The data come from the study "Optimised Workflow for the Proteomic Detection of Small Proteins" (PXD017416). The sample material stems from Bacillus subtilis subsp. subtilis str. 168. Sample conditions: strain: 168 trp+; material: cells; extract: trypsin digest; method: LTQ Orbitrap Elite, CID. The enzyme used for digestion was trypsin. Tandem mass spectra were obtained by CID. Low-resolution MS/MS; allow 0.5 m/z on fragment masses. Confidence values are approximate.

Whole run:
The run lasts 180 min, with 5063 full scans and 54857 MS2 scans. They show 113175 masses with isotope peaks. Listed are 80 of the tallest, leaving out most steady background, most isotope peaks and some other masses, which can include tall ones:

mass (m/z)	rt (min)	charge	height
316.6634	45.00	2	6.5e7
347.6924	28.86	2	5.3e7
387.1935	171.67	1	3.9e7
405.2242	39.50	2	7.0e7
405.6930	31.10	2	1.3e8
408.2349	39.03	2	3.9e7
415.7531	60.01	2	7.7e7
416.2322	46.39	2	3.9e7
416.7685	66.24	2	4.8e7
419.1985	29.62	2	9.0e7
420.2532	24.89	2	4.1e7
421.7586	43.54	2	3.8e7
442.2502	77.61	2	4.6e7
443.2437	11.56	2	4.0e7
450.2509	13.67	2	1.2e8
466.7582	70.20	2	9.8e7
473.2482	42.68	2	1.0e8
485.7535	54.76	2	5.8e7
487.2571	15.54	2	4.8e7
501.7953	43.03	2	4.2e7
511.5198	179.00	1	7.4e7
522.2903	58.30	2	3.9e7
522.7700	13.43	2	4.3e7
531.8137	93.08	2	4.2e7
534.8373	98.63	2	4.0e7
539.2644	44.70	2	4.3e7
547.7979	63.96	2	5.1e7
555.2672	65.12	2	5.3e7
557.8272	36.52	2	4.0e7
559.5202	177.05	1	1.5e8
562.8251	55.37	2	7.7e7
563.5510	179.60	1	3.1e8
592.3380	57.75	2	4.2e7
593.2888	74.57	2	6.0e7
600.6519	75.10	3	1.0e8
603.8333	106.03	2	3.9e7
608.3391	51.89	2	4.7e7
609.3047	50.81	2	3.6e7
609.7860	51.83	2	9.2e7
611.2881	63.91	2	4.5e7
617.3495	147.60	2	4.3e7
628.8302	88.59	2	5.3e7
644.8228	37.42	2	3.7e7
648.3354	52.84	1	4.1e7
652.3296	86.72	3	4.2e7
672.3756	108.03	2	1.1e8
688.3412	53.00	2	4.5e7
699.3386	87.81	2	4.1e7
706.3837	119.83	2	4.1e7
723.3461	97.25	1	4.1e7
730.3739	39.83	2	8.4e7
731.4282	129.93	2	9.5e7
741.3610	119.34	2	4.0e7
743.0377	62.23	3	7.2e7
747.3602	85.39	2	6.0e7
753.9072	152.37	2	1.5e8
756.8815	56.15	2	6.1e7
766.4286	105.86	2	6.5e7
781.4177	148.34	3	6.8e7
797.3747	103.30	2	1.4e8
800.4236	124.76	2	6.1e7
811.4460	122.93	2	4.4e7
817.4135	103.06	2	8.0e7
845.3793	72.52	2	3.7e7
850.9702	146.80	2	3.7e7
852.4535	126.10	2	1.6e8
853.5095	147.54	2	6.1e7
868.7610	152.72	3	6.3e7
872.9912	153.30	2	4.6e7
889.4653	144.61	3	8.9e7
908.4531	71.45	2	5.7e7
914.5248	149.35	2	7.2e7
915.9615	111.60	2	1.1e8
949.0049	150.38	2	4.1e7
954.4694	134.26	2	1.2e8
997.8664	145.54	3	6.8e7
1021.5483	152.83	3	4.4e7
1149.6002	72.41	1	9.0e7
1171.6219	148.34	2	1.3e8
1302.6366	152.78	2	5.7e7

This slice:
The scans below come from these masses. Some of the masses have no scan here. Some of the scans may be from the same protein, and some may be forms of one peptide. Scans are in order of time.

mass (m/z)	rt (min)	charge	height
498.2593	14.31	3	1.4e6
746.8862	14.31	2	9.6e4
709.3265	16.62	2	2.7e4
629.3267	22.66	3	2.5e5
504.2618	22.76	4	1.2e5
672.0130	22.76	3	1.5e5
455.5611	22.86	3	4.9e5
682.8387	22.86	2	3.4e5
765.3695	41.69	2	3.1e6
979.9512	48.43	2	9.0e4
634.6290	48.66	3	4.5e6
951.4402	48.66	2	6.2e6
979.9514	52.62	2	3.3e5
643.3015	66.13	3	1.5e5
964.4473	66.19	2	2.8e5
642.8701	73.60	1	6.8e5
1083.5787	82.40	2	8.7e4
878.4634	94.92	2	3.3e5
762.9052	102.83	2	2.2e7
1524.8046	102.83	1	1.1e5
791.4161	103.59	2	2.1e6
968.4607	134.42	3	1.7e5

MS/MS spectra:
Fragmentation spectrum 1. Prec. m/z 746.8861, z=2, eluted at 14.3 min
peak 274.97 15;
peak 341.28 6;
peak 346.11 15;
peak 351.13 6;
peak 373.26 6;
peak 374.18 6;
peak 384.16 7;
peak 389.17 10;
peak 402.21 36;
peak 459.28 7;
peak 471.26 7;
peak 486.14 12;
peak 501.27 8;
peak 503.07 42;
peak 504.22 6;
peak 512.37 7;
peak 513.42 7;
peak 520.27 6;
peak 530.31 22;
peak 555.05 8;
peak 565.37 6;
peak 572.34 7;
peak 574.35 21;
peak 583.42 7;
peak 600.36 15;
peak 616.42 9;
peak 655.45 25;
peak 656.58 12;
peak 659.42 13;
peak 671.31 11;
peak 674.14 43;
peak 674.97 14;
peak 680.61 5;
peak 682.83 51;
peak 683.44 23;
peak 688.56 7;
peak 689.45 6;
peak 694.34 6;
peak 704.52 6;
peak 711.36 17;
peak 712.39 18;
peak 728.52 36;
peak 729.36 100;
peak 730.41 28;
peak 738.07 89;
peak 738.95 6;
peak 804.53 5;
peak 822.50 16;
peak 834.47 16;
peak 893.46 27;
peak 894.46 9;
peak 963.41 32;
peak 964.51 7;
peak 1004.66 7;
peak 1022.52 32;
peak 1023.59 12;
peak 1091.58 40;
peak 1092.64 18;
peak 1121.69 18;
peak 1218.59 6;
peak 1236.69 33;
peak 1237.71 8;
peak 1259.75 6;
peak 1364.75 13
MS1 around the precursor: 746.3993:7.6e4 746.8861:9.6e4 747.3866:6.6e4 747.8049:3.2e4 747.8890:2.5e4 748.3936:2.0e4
Peak identities:
y4: 402.21
y5: 530.31
y6: 659.42
y7: 822.50
y8: 893.46
y9: 1022.52
y10: 1121.69
y11: 1236.69
y12: 1364.75
y12++: 682.83
b4: 471.26
b5: 600.36
b6: 671.31
b7: 834.47
b8: 963.41
b9: 1091.58
b11: 1259.75
y4-H2O: 384.16
y5-H2O: 512.37
y7-H2O: 804.53
y9-H2O: 1004.66
y11-H2O: 1218.59
b5-NH3: 583.42
a5: 572.34
b12++ or y12-H2O++: 674.14
p-H2O++: 738.07
y8 iso1: 894.46
b8 iso1: 964.51
y9 iso1: 1023.59
b9 iso1: 1092.64
y11 iso1: 1237.71
Top hit: KQDVEAYEKPASK - high, 99%

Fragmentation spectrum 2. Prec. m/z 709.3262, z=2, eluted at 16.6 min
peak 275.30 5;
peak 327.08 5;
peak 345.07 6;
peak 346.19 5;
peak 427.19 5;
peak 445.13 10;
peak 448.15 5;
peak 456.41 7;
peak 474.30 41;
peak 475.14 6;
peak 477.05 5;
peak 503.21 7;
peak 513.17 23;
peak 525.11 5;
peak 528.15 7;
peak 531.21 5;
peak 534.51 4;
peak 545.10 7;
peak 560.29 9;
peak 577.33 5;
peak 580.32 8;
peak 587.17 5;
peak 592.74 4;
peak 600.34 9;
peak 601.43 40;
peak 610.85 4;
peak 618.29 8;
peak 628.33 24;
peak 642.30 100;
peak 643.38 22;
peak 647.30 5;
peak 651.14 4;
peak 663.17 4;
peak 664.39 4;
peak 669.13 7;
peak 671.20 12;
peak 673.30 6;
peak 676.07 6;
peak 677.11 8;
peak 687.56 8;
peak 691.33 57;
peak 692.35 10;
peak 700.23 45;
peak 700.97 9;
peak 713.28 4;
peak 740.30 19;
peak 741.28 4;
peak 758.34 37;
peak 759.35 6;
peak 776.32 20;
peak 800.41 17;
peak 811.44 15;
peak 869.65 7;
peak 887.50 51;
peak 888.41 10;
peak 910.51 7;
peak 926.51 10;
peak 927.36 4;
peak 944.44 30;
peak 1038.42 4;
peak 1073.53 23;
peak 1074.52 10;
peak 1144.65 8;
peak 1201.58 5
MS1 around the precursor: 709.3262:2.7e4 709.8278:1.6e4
Peak identities:
y4: 474.30
y6: 642.30
y8: 800.41
y9: 887.50
y11: 1073.53
y12: 1144.65
y13: 1201.58
y13++: 601.43
b4: 345.07
b6: 531.21
b7: 618.29
b9: 776.32
b11: 944.44
b4-H2O: 327.08
b6-H2O: 513.17
b7-H2O: 600.34
b9-H2O: 758.34
b11-H2O: 926.51
a6: 503.21
p-H2O++: 700.23
y4 iso1: 475.14
y6 iso1: 643.38
b9-H2O iso1: 759.35
y9 iso1: 888.41
b11-H2O iso1: 927.36
y11 iso1: 1074.52
Top hit: SEGAGESSAPAPTEK - high, 99%

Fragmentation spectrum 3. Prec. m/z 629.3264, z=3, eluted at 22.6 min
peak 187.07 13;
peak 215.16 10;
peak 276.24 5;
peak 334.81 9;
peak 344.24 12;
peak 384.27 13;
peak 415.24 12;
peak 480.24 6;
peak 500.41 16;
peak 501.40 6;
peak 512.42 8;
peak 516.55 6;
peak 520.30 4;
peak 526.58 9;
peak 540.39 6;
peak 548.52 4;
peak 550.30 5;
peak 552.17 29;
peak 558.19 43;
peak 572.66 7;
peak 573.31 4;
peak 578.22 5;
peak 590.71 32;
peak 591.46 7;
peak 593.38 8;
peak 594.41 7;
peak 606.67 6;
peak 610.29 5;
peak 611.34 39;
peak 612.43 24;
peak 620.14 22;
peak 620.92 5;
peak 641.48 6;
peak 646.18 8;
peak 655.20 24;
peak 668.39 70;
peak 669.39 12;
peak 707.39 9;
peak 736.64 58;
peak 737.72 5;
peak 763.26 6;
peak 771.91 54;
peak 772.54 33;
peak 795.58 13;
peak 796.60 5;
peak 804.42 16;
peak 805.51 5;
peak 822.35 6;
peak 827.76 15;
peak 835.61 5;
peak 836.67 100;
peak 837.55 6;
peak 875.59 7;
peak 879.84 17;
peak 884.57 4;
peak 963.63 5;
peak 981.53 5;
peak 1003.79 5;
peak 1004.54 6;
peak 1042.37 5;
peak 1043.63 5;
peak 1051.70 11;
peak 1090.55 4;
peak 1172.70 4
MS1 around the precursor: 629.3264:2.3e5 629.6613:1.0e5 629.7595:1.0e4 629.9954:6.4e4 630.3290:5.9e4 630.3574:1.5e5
Peak identities:
y4: 500.41
y6: 668.39
y6++: 334.81
y10: 1051.70
y10++: 526.58
y11++: 590.71
y12++: 655.20
y13++: 736.64
y14++: 771.91
y15++: 836.67
y15+++: 558.19
b2: 215.16
b3: 344.24
b4: 415.24
b5: 578.22
b6: 707.39
b10: 1090.55
a5: 550.30
y4 iso1: 501.40
y6 iso1: 669.39
Top hit: DVEAYEKPASKPAPQQK - high, 99%

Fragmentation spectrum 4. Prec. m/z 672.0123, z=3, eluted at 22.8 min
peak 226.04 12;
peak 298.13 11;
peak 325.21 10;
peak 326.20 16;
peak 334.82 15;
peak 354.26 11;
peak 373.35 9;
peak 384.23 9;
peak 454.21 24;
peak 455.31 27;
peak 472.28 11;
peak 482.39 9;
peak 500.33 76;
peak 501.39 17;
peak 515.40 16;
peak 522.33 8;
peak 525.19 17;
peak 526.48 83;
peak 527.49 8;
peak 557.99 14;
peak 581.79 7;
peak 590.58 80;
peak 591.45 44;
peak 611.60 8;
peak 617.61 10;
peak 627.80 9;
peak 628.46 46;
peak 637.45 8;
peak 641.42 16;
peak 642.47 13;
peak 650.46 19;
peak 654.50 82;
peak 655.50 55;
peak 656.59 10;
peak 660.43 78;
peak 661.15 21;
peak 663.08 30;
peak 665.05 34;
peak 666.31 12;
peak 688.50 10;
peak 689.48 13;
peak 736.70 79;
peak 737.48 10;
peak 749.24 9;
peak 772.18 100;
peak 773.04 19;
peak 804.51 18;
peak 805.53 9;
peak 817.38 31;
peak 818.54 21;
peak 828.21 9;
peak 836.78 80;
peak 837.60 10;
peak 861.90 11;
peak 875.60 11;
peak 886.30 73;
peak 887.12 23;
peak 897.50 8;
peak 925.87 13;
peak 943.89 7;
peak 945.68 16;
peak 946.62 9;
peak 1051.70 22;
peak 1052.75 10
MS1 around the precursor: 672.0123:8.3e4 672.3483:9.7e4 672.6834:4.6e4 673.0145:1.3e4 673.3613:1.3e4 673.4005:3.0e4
Against scan 3, the neutral mass is about 128.06 Da heavier. The peaks in common include scan 3's y4, y6++, y10, y10++, y11++, y13++, y14++ and y15++. Moved by the same mass: that scan's b3 to 472.28 (b4 here).
Peak identities:
y4: 500.33
y6++: 334.82
y10: 1051.70
y10++: 526.48
y11++: 590.58
y13++: 736.70
y14++: 772.18
y15++: 836.78
y16++: 886.30
y17++: 943.89
b4: 472.28
y6-H2O: 650.46
b2-H2O: 226.04
b3-H2O: 325.21
b4-H2O: 454.21
b5-H2O: 525.19
b7-H2O: 817.38
b12-H2O++: 665.05
p-H2O+++: 666.31
y4 iso1: 501.39
b7-H2O iso1: 818.54
y10 iso1: 1052.75
Top hit: QDVEAYEKPASKPAPQQK - high, 99%

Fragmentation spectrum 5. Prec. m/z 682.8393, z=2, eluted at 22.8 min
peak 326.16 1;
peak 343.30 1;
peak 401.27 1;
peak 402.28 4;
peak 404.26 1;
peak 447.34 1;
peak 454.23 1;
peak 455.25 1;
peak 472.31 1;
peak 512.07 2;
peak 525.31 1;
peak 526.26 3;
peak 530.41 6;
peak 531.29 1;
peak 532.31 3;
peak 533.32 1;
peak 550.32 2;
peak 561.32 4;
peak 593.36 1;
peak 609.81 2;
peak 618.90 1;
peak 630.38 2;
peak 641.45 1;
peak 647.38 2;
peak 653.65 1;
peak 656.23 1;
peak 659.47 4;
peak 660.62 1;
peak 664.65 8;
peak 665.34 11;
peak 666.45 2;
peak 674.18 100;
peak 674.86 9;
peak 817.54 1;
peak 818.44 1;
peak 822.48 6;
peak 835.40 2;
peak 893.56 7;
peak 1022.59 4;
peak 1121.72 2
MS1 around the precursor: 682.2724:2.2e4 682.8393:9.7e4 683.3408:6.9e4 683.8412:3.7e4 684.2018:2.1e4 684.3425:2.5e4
Against scan 1, the neutral mass is about 128.09 Da lighter. Recurring here: scan 1's y4, y5, y6, y7, y8, y9 and y10. Shifted by that mass: scan 1's b8 to 835.40 (b7 here).
Peak identities:
y4: 402.28
y5: 530.41
y6: 659.47
y7: 822.48
y8: 893.56
y9: 1022.59
y9++: 512.07
y10: 1121.72
y10++: 561.32
b7: 835.40
b5-NH3: 526.26
p-H2O++: 674.18
y5 iso1: 531.29
y6 iso1: 660.62
Top hit: QDVEAYEKPASK - high, 99%

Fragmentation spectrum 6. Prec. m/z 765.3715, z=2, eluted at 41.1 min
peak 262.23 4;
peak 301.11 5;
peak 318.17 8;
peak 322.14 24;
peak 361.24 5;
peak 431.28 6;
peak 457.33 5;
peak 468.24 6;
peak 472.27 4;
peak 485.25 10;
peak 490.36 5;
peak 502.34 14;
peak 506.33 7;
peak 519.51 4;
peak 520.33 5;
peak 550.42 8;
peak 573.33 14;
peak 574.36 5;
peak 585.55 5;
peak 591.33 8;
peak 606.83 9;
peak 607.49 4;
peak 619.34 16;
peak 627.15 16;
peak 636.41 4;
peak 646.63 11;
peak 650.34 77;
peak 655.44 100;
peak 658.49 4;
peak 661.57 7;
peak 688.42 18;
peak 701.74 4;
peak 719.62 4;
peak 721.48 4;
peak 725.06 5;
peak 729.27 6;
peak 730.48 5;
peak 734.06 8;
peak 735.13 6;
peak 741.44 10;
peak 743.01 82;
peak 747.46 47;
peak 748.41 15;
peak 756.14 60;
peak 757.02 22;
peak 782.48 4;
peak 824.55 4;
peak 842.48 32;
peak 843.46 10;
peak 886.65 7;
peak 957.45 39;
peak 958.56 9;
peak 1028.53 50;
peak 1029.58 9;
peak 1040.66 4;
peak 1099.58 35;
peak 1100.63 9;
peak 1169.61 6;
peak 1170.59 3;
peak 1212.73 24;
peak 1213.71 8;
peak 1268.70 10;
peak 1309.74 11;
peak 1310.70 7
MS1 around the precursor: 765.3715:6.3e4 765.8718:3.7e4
Peak identities:
y2: 262.23
y3: 361.24
y4: 490.36
y6: 741.44
y7: 842.48
y8: 957.45
y9: 1028.53
y10: 1099.58
y10++: 550.42
y11: 1212.73
y11++: 606.83
y12: 1309.74
y12++: 655.44
b2: 318.17
b3: 431.28
b4: 502.34
b5: 573.33
b6: 688.42
b9: 1040.66
b10: 1169.61
b11: 1268.70
y4-H2O: 472.27
y7-H2O: 824.55
y12-H2O++: 646.63
p-H2O++: 756.14
b5 iso1: 574.36
y7 iso1: 843.46
y8 iso1: 958.56
y9 iso1: 1029.58
y10 iso1: 1100.63
b10 iso1: 1170.59
y11 iso1: 1213.71
y12 iso1: 1310.70
Top hit: [Carbamidomethyl]-YPLAADTNHEVSR - medium, 80% or another sequence or form - very low, 20%

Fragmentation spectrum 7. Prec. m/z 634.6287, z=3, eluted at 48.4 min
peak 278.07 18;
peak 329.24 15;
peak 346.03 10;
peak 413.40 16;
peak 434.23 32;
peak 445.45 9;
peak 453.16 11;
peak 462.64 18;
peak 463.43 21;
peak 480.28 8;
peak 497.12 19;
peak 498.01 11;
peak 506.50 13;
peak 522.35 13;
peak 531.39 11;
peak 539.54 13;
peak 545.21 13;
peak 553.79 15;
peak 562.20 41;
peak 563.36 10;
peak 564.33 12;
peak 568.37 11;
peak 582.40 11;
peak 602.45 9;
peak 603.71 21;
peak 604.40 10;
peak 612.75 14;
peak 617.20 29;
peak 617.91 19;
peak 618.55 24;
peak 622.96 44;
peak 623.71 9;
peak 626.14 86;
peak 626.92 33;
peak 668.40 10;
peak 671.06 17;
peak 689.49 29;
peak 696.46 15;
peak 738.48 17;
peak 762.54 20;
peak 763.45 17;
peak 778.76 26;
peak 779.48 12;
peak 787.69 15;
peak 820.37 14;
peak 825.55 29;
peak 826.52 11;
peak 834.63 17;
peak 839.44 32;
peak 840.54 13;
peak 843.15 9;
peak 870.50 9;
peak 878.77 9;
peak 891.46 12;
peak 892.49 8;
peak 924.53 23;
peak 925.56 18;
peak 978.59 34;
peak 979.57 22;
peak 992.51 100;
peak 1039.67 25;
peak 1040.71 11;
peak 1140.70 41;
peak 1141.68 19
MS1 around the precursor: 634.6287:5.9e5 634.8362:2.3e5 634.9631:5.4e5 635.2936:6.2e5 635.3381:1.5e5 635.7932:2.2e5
Peak identities:
y4: 434.23
y5: 562.20
y7: 762.54
y8: 891.46
y9: 978.59
y10++: 539.54
y15++: 787.69
b3: 329.24
b6: 568.37
b7: 696.46
b8: 825.55
b9: 924.53
b10++: 506.50
b11: 1140.70
b13++: 671.06
b5-NH3: 480.28
b15++ or y15-H2O++: 778.76
b16++ or y16-H2O++: 843.15
b17++ or y17-H2O++: 878.77
y5 iso1: 563.36
b8 iso1: 826.52
y8 iso1: 892.49
y9 iso1: 979.57
b11 iso1: 1141.68
Top hit: QAEPAAQEVSEEAQSEAK - high, 99%

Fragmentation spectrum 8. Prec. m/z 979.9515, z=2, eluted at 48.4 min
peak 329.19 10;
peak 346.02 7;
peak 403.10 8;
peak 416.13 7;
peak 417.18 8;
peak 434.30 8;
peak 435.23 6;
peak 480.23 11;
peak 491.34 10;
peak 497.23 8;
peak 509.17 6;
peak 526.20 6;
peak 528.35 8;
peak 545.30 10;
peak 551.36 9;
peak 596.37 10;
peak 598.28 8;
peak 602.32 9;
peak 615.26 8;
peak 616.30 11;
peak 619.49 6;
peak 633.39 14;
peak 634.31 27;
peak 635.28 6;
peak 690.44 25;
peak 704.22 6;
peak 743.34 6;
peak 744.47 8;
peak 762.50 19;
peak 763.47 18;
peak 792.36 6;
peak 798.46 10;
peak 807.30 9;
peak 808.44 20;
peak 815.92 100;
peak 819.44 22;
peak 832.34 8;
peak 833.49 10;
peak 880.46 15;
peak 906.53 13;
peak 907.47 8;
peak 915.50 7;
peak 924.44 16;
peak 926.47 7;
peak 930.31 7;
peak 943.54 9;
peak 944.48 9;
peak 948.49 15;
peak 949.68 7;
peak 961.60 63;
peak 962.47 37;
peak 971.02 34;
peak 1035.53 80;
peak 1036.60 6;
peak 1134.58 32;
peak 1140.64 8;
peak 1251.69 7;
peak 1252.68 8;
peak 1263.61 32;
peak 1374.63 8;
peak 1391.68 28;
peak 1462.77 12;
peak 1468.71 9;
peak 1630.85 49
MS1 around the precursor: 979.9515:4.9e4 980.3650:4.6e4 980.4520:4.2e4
Against scan 7, the neutral mass is about 57.02 Da heavier. Shared peaks include scan 7's b3, b9 and b11. Shifted by that mass: scan 7's y4 to 491.34, y5 to 619.49, y7 to 819.44, y8 to 948.49, y9 to 1035.53.
Peak identities:
y4: 491.34
y5: 619.49
y6: 690.44
y7: 819.44
y8: 948.49
y9: 1035.53
y10: 1134.58
y11: 1263.61
y12: 1391.68
y13: 1462.77
y15: 1630.85
y15++: 815.92
y16++: 880.46
b3: 329.19
b5: 497.23
b9: 924.44
b11: 1140.64
b14: 1468.71
y5-NH3: 602.32
y12-NH3: 1374.63
b5-NH3: 480.23
b6-NH3: 551.36
b8-NH3: 808.44
b9-H2O: 906.53
b12-H2O: 1251.69
b12-NH3: 1252.68
p-H2O++: 971.02
y8 iso1: 949.68
y9 iso1: 1036.60
Top hit: QAEPAAQEVSEEAQSE[Carbamidomethyl]AK - low, 50% or QAEPAAQEVSEEAQSEAK[Carbamidomethyl] - very low, 20% or another sequence or form - very low, 30%
The peaks do not settle the modification site.

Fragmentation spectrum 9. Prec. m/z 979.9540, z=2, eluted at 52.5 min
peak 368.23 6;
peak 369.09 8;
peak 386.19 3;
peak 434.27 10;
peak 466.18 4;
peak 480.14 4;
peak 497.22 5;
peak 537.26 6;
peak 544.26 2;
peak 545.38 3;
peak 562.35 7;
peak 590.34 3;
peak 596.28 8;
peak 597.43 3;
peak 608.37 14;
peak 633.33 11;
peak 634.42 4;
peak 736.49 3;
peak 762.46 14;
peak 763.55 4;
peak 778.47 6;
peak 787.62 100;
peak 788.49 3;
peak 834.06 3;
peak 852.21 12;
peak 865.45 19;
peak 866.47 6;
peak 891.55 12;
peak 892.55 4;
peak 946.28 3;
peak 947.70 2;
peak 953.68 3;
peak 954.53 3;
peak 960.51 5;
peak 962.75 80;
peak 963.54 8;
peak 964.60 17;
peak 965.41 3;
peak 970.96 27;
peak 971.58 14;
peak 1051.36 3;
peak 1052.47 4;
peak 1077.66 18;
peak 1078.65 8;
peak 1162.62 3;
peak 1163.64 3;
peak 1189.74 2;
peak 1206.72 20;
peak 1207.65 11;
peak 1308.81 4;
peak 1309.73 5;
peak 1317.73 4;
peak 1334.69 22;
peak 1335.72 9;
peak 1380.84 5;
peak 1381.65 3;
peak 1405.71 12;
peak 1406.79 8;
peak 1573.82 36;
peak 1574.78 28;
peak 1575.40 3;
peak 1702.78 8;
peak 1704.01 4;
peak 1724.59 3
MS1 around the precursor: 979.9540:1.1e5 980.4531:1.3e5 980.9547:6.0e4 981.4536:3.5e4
Peak identities: nothing assigned
Top hit: none found

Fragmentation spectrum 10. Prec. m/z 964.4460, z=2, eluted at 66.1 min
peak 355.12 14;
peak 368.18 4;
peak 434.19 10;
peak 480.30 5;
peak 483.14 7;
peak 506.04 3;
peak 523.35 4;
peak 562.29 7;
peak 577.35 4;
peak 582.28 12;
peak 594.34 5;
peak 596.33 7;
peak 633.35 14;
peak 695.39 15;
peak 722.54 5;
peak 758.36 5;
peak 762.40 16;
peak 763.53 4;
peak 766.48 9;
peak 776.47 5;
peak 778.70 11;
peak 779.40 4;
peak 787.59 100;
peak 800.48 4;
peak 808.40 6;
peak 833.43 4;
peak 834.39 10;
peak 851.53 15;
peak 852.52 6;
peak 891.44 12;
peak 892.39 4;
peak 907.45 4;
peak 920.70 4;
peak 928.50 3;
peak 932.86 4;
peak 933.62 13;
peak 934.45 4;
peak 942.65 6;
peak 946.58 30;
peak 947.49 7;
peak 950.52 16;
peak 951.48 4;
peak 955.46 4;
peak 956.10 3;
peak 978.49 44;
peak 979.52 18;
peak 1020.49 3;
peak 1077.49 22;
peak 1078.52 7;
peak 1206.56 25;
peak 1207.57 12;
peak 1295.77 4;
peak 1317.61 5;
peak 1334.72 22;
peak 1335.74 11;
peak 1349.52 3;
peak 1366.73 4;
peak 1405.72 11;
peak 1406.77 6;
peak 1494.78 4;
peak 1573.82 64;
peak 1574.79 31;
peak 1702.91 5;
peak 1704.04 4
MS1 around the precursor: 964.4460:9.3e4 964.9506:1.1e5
Compared with scan 7, this peptide measures about 26.01 Da heavier. The peaks in common include scan 7's y5, y7, y8, y9 and y15++. Moved by the same mass: scan 7's b3 to 355.12, b6 to 594.34, b8 to 851.53, b9 to 950.52.
Peak identities:
y5: 562.29
y6: 633.35
y7: 762.40
y8: 891.44
y9: 978.49
y10: 1077.49
y11: 1206.56
y12: 1334.72
y13: 1405.72
y15: 1573.82
y15++: 787.59
y16: 1702.91
b3: 355.12
b5: 523.35
b6: 594.34
b8: 851.53
b9: 950.52
b13: 1366.73
b14: 1494.78
y12-NH3: 1317.61
b6-NH3: 577.35
b8-H2O: 833.43
b8-NH3: 834.39
b10-NH3: 1020.49
b4-H2O or y4: 434.19
p-H2O++: 955.46
y7 iso1: 763.53
b8 iso1: 852.52
y8 iso1: 892.39
b9 iso1: 951.48
y9 iso1: 979.52
y10 iso1: 1078.52
y11 iso1: 1207.57
y12 iso1: 1335.74
y13 iso1: 1406.77
y15 iso1: 1574.79
y16 iso1: 1704.04
Top hit: [Delta:H(2)C(2)]-QAEPAAQEVSEEAQSEAK - fairly high, 85% or another sequence or form - very low, 15%

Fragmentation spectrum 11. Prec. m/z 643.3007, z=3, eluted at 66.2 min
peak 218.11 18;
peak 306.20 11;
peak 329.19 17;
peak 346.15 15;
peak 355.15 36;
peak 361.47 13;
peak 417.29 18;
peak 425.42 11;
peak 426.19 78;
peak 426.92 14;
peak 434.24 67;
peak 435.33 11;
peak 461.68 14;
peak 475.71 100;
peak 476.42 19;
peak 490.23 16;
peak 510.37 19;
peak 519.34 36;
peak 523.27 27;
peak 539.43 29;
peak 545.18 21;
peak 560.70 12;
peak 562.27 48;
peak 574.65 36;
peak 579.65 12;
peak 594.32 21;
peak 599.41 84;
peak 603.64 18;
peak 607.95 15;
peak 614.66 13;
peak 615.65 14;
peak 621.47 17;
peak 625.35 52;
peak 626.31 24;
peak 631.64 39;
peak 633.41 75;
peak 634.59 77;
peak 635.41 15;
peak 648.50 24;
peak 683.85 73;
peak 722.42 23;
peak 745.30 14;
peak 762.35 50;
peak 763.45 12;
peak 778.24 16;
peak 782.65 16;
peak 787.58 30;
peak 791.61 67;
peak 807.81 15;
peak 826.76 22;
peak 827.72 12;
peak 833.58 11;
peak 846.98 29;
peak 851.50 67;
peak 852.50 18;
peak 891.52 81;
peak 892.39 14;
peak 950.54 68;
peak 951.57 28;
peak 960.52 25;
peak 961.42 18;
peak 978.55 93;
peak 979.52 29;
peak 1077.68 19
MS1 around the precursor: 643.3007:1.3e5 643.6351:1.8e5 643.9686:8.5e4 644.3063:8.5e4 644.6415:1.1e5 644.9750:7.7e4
The same neutral mass as scan 10, in a different charge state and at about the same time. Recurring here: scan 10's b8, b9, y5, y6, y7, y9, y10 and y15++.
Peak identities:
y2: 218.11
y4: 434.24
y5: 562.27
y6: 633.41
y7: 762.35
y9: 978.55
y10: 1077.68
y10++: 539.43
y15++: 787.58
b3: 355.15
b5: 523.27
b6: 594.32
b7: 722.42
b8: 851.50
b9: 950.54
b9++: 475.71
b10++: 519.34
b12++: 648.50
b13++: 683.85
b15++: 791.61
y3-H2O: 329.19
y4-NH3: 417.29
y7-NH3: 745.30
b10-H2O++: 510.37
b16-H2O++: 846.98
y8 or b17++: 891.52
y4 iso1: 435.33
y7 iso1: 763.45
b8 iso1: 852.50
b9 iso1: 951.57
y9 iso1: 979.52
Top hit: [Delta:H(2)C(2)]-QAEPAAQEVSEEAQSEAK - fairly high, 90%

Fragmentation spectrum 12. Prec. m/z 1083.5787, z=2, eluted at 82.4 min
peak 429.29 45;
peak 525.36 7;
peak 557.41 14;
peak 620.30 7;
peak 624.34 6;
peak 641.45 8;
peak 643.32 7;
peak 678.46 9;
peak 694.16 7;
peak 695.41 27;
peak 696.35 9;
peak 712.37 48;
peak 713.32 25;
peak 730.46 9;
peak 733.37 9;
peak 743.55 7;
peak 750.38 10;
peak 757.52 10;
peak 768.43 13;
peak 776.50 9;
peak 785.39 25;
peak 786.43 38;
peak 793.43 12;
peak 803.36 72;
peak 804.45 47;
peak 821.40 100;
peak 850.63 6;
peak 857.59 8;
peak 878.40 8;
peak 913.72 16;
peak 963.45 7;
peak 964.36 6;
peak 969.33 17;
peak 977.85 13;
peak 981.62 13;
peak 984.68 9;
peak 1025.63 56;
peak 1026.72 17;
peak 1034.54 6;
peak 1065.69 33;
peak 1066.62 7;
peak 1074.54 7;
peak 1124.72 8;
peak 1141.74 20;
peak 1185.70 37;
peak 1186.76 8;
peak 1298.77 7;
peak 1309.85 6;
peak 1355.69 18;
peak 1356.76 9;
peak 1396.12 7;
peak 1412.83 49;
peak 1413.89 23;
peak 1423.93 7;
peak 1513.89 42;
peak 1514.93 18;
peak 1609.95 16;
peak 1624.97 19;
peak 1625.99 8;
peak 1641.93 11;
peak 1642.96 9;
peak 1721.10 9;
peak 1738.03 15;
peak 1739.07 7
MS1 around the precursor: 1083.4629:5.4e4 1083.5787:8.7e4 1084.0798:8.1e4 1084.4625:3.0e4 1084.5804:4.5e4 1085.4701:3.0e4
Peak identities:
y4: 429.29
y5: 557.41
y6: 743.55
y7: 857.59
y9: 1025.63
y10: 1185.70
y11: 1298.77
y12: 1355.69
y12++: 678.46
y13: 1412.83
y14: 1513.89
y14++: 757.52
y15: 1641.93
y15++: 821.40
y16++: 878.40
y17++: 913.72
y18++: 977.85
b5: 525.36
b10: 981.62
b11: 1141.74
b13: 1309.85
b14: 1423.93
b15: 1609.95
b16: 1738.03
y15-NH3: 1624.97
b8-H2O: 793.43
b9-H2O: 850.63
b11-NH3: 1124.72
p-H2O++: 1074.54
y9 iso1: 1026.72
y10 iso1: 1186.76
y12 iso1: 1356.76
y13 iso1: 1413.89
y14 iso1: 1514.93
y15-NH3 iso1: 1625.99
y15 iso1: 1642.96
b16 iso1: 1739.07
Top hit: VLQALQTGGLC[Carbamidomethyl]PANWKPGQK - high, 99%

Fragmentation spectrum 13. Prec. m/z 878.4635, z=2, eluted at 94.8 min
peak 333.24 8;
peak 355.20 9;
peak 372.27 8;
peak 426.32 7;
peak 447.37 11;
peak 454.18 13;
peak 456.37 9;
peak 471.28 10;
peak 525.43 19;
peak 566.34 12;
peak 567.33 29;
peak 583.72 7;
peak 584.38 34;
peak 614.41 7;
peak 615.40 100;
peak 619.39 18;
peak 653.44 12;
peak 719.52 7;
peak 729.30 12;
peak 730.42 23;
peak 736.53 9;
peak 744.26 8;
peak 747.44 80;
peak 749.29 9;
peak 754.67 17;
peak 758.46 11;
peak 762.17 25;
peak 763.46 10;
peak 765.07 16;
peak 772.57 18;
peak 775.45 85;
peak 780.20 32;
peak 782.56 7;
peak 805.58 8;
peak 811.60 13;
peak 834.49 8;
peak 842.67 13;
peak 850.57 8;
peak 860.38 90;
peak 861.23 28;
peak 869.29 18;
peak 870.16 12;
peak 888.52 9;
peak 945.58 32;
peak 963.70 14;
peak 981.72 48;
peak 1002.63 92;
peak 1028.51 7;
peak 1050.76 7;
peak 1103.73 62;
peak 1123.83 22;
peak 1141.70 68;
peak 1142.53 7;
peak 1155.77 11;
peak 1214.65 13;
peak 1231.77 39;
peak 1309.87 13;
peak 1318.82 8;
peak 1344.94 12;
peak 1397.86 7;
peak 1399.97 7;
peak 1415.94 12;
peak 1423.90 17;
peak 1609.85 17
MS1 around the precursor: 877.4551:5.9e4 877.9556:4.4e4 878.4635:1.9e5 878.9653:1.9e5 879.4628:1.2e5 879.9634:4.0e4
Relative to scan 12, the neutral mass is about 410.23 Da lighter. Recurring here: that scan's b5, b10, b11, b13, b14 and b15. Moved by the same mass: scan 12's y6 to 333.24 (y2 here), y7 to 447.37 (y3 here), y9 to 615.40 (y5 here), y10 to 775.45 (y6 here), y11 to 888.52 (y7 here).
Peak identities:
y2: 333.24
y3: 447.37
y5: 615.40
y6: 775.45
y7: 888.52
y8: 945.58
y9: 1002.63
y10: 1103.73
y11: 1231.77
y12: 1344.94
y13: 1415.94
y14++: 772.57
b5: 525.43
b6: 653.44
b7: 754.67
b8: 811.60
b10: 981.72
b11: 1141.70
b13: 1309.87
b14: 1423.90
b15: 1609.85
y6-NH3: 758.46
y11-NH3: 1214.65
y13-H2O: 1397.86
y14-H2O++: 763.46
b7-H2O: 736.53
b9-H2O: 850.57
b10-H2O: 963.70
b11 iso1: 1142.53
Top hit: VLQALQTGGLC[Carbamidomethyl]PANWK - high, 99%

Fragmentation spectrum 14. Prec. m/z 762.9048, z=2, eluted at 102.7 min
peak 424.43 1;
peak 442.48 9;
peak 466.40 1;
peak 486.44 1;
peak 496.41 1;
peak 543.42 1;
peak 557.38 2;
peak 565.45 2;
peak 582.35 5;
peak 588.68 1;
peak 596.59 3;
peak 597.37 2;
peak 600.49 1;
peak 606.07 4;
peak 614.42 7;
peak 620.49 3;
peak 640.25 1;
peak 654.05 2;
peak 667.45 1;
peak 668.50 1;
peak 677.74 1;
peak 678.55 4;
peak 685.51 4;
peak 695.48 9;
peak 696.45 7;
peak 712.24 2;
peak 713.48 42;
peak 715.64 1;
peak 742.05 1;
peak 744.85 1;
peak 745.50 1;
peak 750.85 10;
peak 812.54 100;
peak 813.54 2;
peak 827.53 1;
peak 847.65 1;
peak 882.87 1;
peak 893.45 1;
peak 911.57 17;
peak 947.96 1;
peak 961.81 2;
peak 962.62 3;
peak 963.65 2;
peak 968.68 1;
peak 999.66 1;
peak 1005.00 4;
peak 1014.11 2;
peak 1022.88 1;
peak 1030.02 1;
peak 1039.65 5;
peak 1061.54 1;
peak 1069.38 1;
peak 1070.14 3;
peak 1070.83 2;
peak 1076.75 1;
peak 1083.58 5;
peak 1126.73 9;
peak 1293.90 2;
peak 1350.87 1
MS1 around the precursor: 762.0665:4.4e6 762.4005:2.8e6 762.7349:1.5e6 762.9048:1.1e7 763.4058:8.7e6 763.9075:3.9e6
Peak identities:
y4: 442.48
y5: 557.38
y8: 812.54
y10: 1039.65
y11: 1126.73
y12++: 620.49
b7: 713.48
b11: 1083.58
b13: 1293.90
b7-H2O: 695.48
a7: 685.51
y9 or b9: 911.57
y8 iso1: 813.54
Top hit: GIDLSQVPTGDPLGR - high, 99%

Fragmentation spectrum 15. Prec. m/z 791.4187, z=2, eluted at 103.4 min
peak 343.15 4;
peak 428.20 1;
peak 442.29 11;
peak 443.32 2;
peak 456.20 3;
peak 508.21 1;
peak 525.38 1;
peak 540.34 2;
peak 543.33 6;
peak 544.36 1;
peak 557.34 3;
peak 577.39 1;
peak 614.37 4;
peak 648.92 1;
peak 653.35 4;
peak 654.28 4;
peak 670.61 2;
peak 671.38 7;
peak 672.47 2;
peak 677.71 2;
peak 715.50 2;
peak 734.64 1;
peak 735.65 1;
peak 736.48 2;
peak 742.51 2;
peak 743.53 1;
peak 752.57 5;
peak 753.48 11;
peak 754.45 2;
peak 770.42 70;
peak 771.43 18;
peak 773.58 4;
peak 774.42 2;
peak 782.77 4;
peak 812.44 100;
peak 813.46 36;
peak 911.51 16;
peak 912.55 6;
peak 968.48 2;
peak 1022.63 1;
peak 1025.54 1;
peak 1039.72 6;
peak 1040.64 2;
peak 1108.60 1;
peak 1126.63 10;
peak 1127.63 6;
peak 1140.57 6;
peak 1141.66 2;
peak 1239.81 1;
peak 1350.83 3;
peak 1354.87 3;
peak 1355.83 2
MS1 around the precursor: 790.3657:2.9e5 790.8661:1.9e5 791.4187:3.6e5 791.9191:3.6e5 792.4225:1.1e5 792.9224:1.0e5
Relative to scan 14, the neutral mass is about 57.03 Da heavier. Shared peaks include scan 14's y4, y5, y8, y10 and y11. Shifted by that mass: scan 14's b7 to 770.42, b11 to 1140.57, b13 to 1350.83.
Peak identities:
y4: 442.29
y5: 557.34
y6: 614.37
y7: 715.50
y8: 812.44
y9: 911.51
y10: 1039.72
y11: 1126.63
y13: 1354.87
b3: 343.15
b5: 543.33
b6: 671.38
b7: 770.42
b10: 1025.54
b11: 1140.57
b13: 1350.83
b6-H2O: 653.35
b6-NH3: 654.28
b7-H2O: 752.57
b7-NH3: 753.48
y4 iso1: 443.32
b5 iso1: 544.36
b6 iso1: 672.47
b7-NH3 iso1: 754.45
b7 iso1: 771.43
y8 iso1: 813.46
y9 iso1: 912.55
y10 iso1: 1040.64
y11 iso1: 1127.63
b11 iso1: 1141.66
y13 iso1: 1355.83
Top hit: [Carbamidomethyl]-GIDLSQVPTGDPLGR - fairly high, 85% or another sequence or form - very low, 15%

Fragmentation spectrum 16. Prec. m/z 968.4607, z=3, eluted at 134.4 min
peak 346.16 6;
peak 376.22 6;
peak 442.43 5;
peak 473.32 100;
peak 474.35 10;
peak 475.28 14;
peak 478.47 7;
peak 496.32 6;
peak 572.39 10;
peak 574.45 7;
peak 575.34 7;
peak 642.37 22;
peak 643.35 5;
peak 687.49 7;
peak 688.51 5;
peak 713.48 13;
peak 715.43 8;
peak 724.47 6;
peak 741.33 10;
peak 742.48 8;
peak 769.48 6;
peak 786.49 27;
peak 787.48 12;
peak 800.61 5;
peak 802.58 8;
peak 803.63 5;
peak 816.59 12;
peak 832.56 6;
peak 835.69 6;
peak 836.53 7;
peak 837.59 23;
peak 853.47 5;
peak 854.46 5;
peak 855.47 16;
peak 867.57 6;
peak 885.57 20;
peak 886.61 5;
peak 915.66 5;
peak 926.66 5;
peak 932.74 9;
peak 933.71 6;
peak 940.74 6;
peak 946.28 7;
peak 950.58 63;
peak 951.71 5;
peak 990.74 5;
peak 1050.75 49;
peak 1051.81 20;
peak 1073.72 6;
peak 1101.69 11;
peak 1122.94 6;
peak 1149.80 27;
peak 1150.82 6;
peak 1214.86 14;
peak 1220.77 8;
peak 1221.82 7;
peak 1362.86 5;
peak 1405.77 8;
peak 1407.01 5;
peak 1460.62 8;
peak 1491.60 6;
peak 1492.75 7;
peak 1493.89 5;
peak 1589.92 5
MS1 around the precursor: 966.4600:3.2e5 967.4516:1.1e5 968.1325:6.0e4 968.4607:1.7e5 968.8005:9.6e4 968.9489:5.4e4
Peak identities:
y6: 642.37
y7: 713.48
y8: 800.61
y17++: 816.59
y22++: 1050.75
b8: 802.58
b11: 1101.69
b19++: 915.66
y6 iso1: 643.35
Top hit: DSGDTVQVGEIIGTISEGAGESSAPAPTEK via the M+1 peak - medium, 65% or DSGDTVQ[Deamidated]VGEIIGTISEGAGESSAPAPTEK - very low, 15% or another sequence or form - very low, 20%
The 1 Da shift has two readings: isotope or deamidation.

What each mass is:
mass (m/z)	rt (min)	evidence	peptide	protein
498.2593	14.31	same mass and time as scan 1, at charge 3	KQDVEAYEKPASK	odhB
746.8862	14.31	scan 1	KQDVEAYEKPASK	odhB
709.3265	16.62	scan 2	SEGAGESSAPAPTEK	odhB
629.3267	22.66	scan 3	DVEAYEKPASKPAPQQK	odhB
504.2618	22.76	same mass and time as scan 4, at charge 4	QDVEAYEKPASKPAPQQK	odhB
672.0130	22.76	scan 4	QDVEAYEKPASKPAPQQK	odhB
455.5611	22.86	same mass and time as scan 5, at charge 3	QDVEAYEKPASK	odhB
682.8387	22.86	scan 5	QDVEAYEKPASK	odhB
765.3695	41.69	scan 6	[Carbamidomethyl]-YPLAADTNHEVSR (uncertain)	ykuU, if the peptide is right
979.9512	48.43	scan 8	QAEPAAQEVSEEAQSE[Carbamidomethyl]AK (uncertain)	odhB, if the peptide is right
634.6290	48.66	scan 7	QAEPAAQEVSEEAQSEAK	odhB
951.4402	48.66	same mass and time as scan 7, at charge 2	QAEPAAQEVSEEAQSEAK	odhB
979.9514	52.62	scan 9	unknown	-
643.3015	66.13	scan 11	[Delta:H(2)C(2)]-QAEPAAQEVSEEAQSEAK	odhB
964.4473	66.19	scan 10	[Delta:H(2)C(2)]-QAEPAAQEVSEEAQSEAK	odhB
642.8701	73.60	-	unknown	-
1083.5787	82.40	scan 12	VLQALQTGGLC[Carbamidomethyl]PANWKPGQK	ykuU
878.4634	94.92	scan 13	VLQALQTGGLC[Carbamidomethyl]PANWK	ykuU
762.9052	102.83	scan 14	GIDLSQVPTGDPLGR	odhB
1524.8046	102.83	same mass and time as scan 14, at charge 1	GIDLSQVPTGDPLGR	odhB
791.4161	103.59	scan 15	[Carbamidomethyl]-GIDLSQVPTGDPLGR	odhB
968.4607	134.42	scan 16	DSGDTVQVGEIIGTISEGAGESSAPAPTEK via the M+1 peak (uncertain)	odhB, if the peptide is right

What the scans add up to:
- Scans 1, 2, 3, 4, 5, 7, 10, 11, 14 and 15: 7 peptides of Dihydrolipoyllysine-residue succinyltransferase component of 2-oxoglutarate dehydrogenase complex (odhB, P16263). These scans cover residues 76-90, 102-119, 136-150 and 153-171 of its 417 residues. Scans 8 and 16 may belong here too.
- Scans 12 and 13: 2 peptides of Putative peroxiredoxin YkuU (ykuU, O34564). These scans cover residues 159-178 of its 180 residues. Scan 6 may belong here too.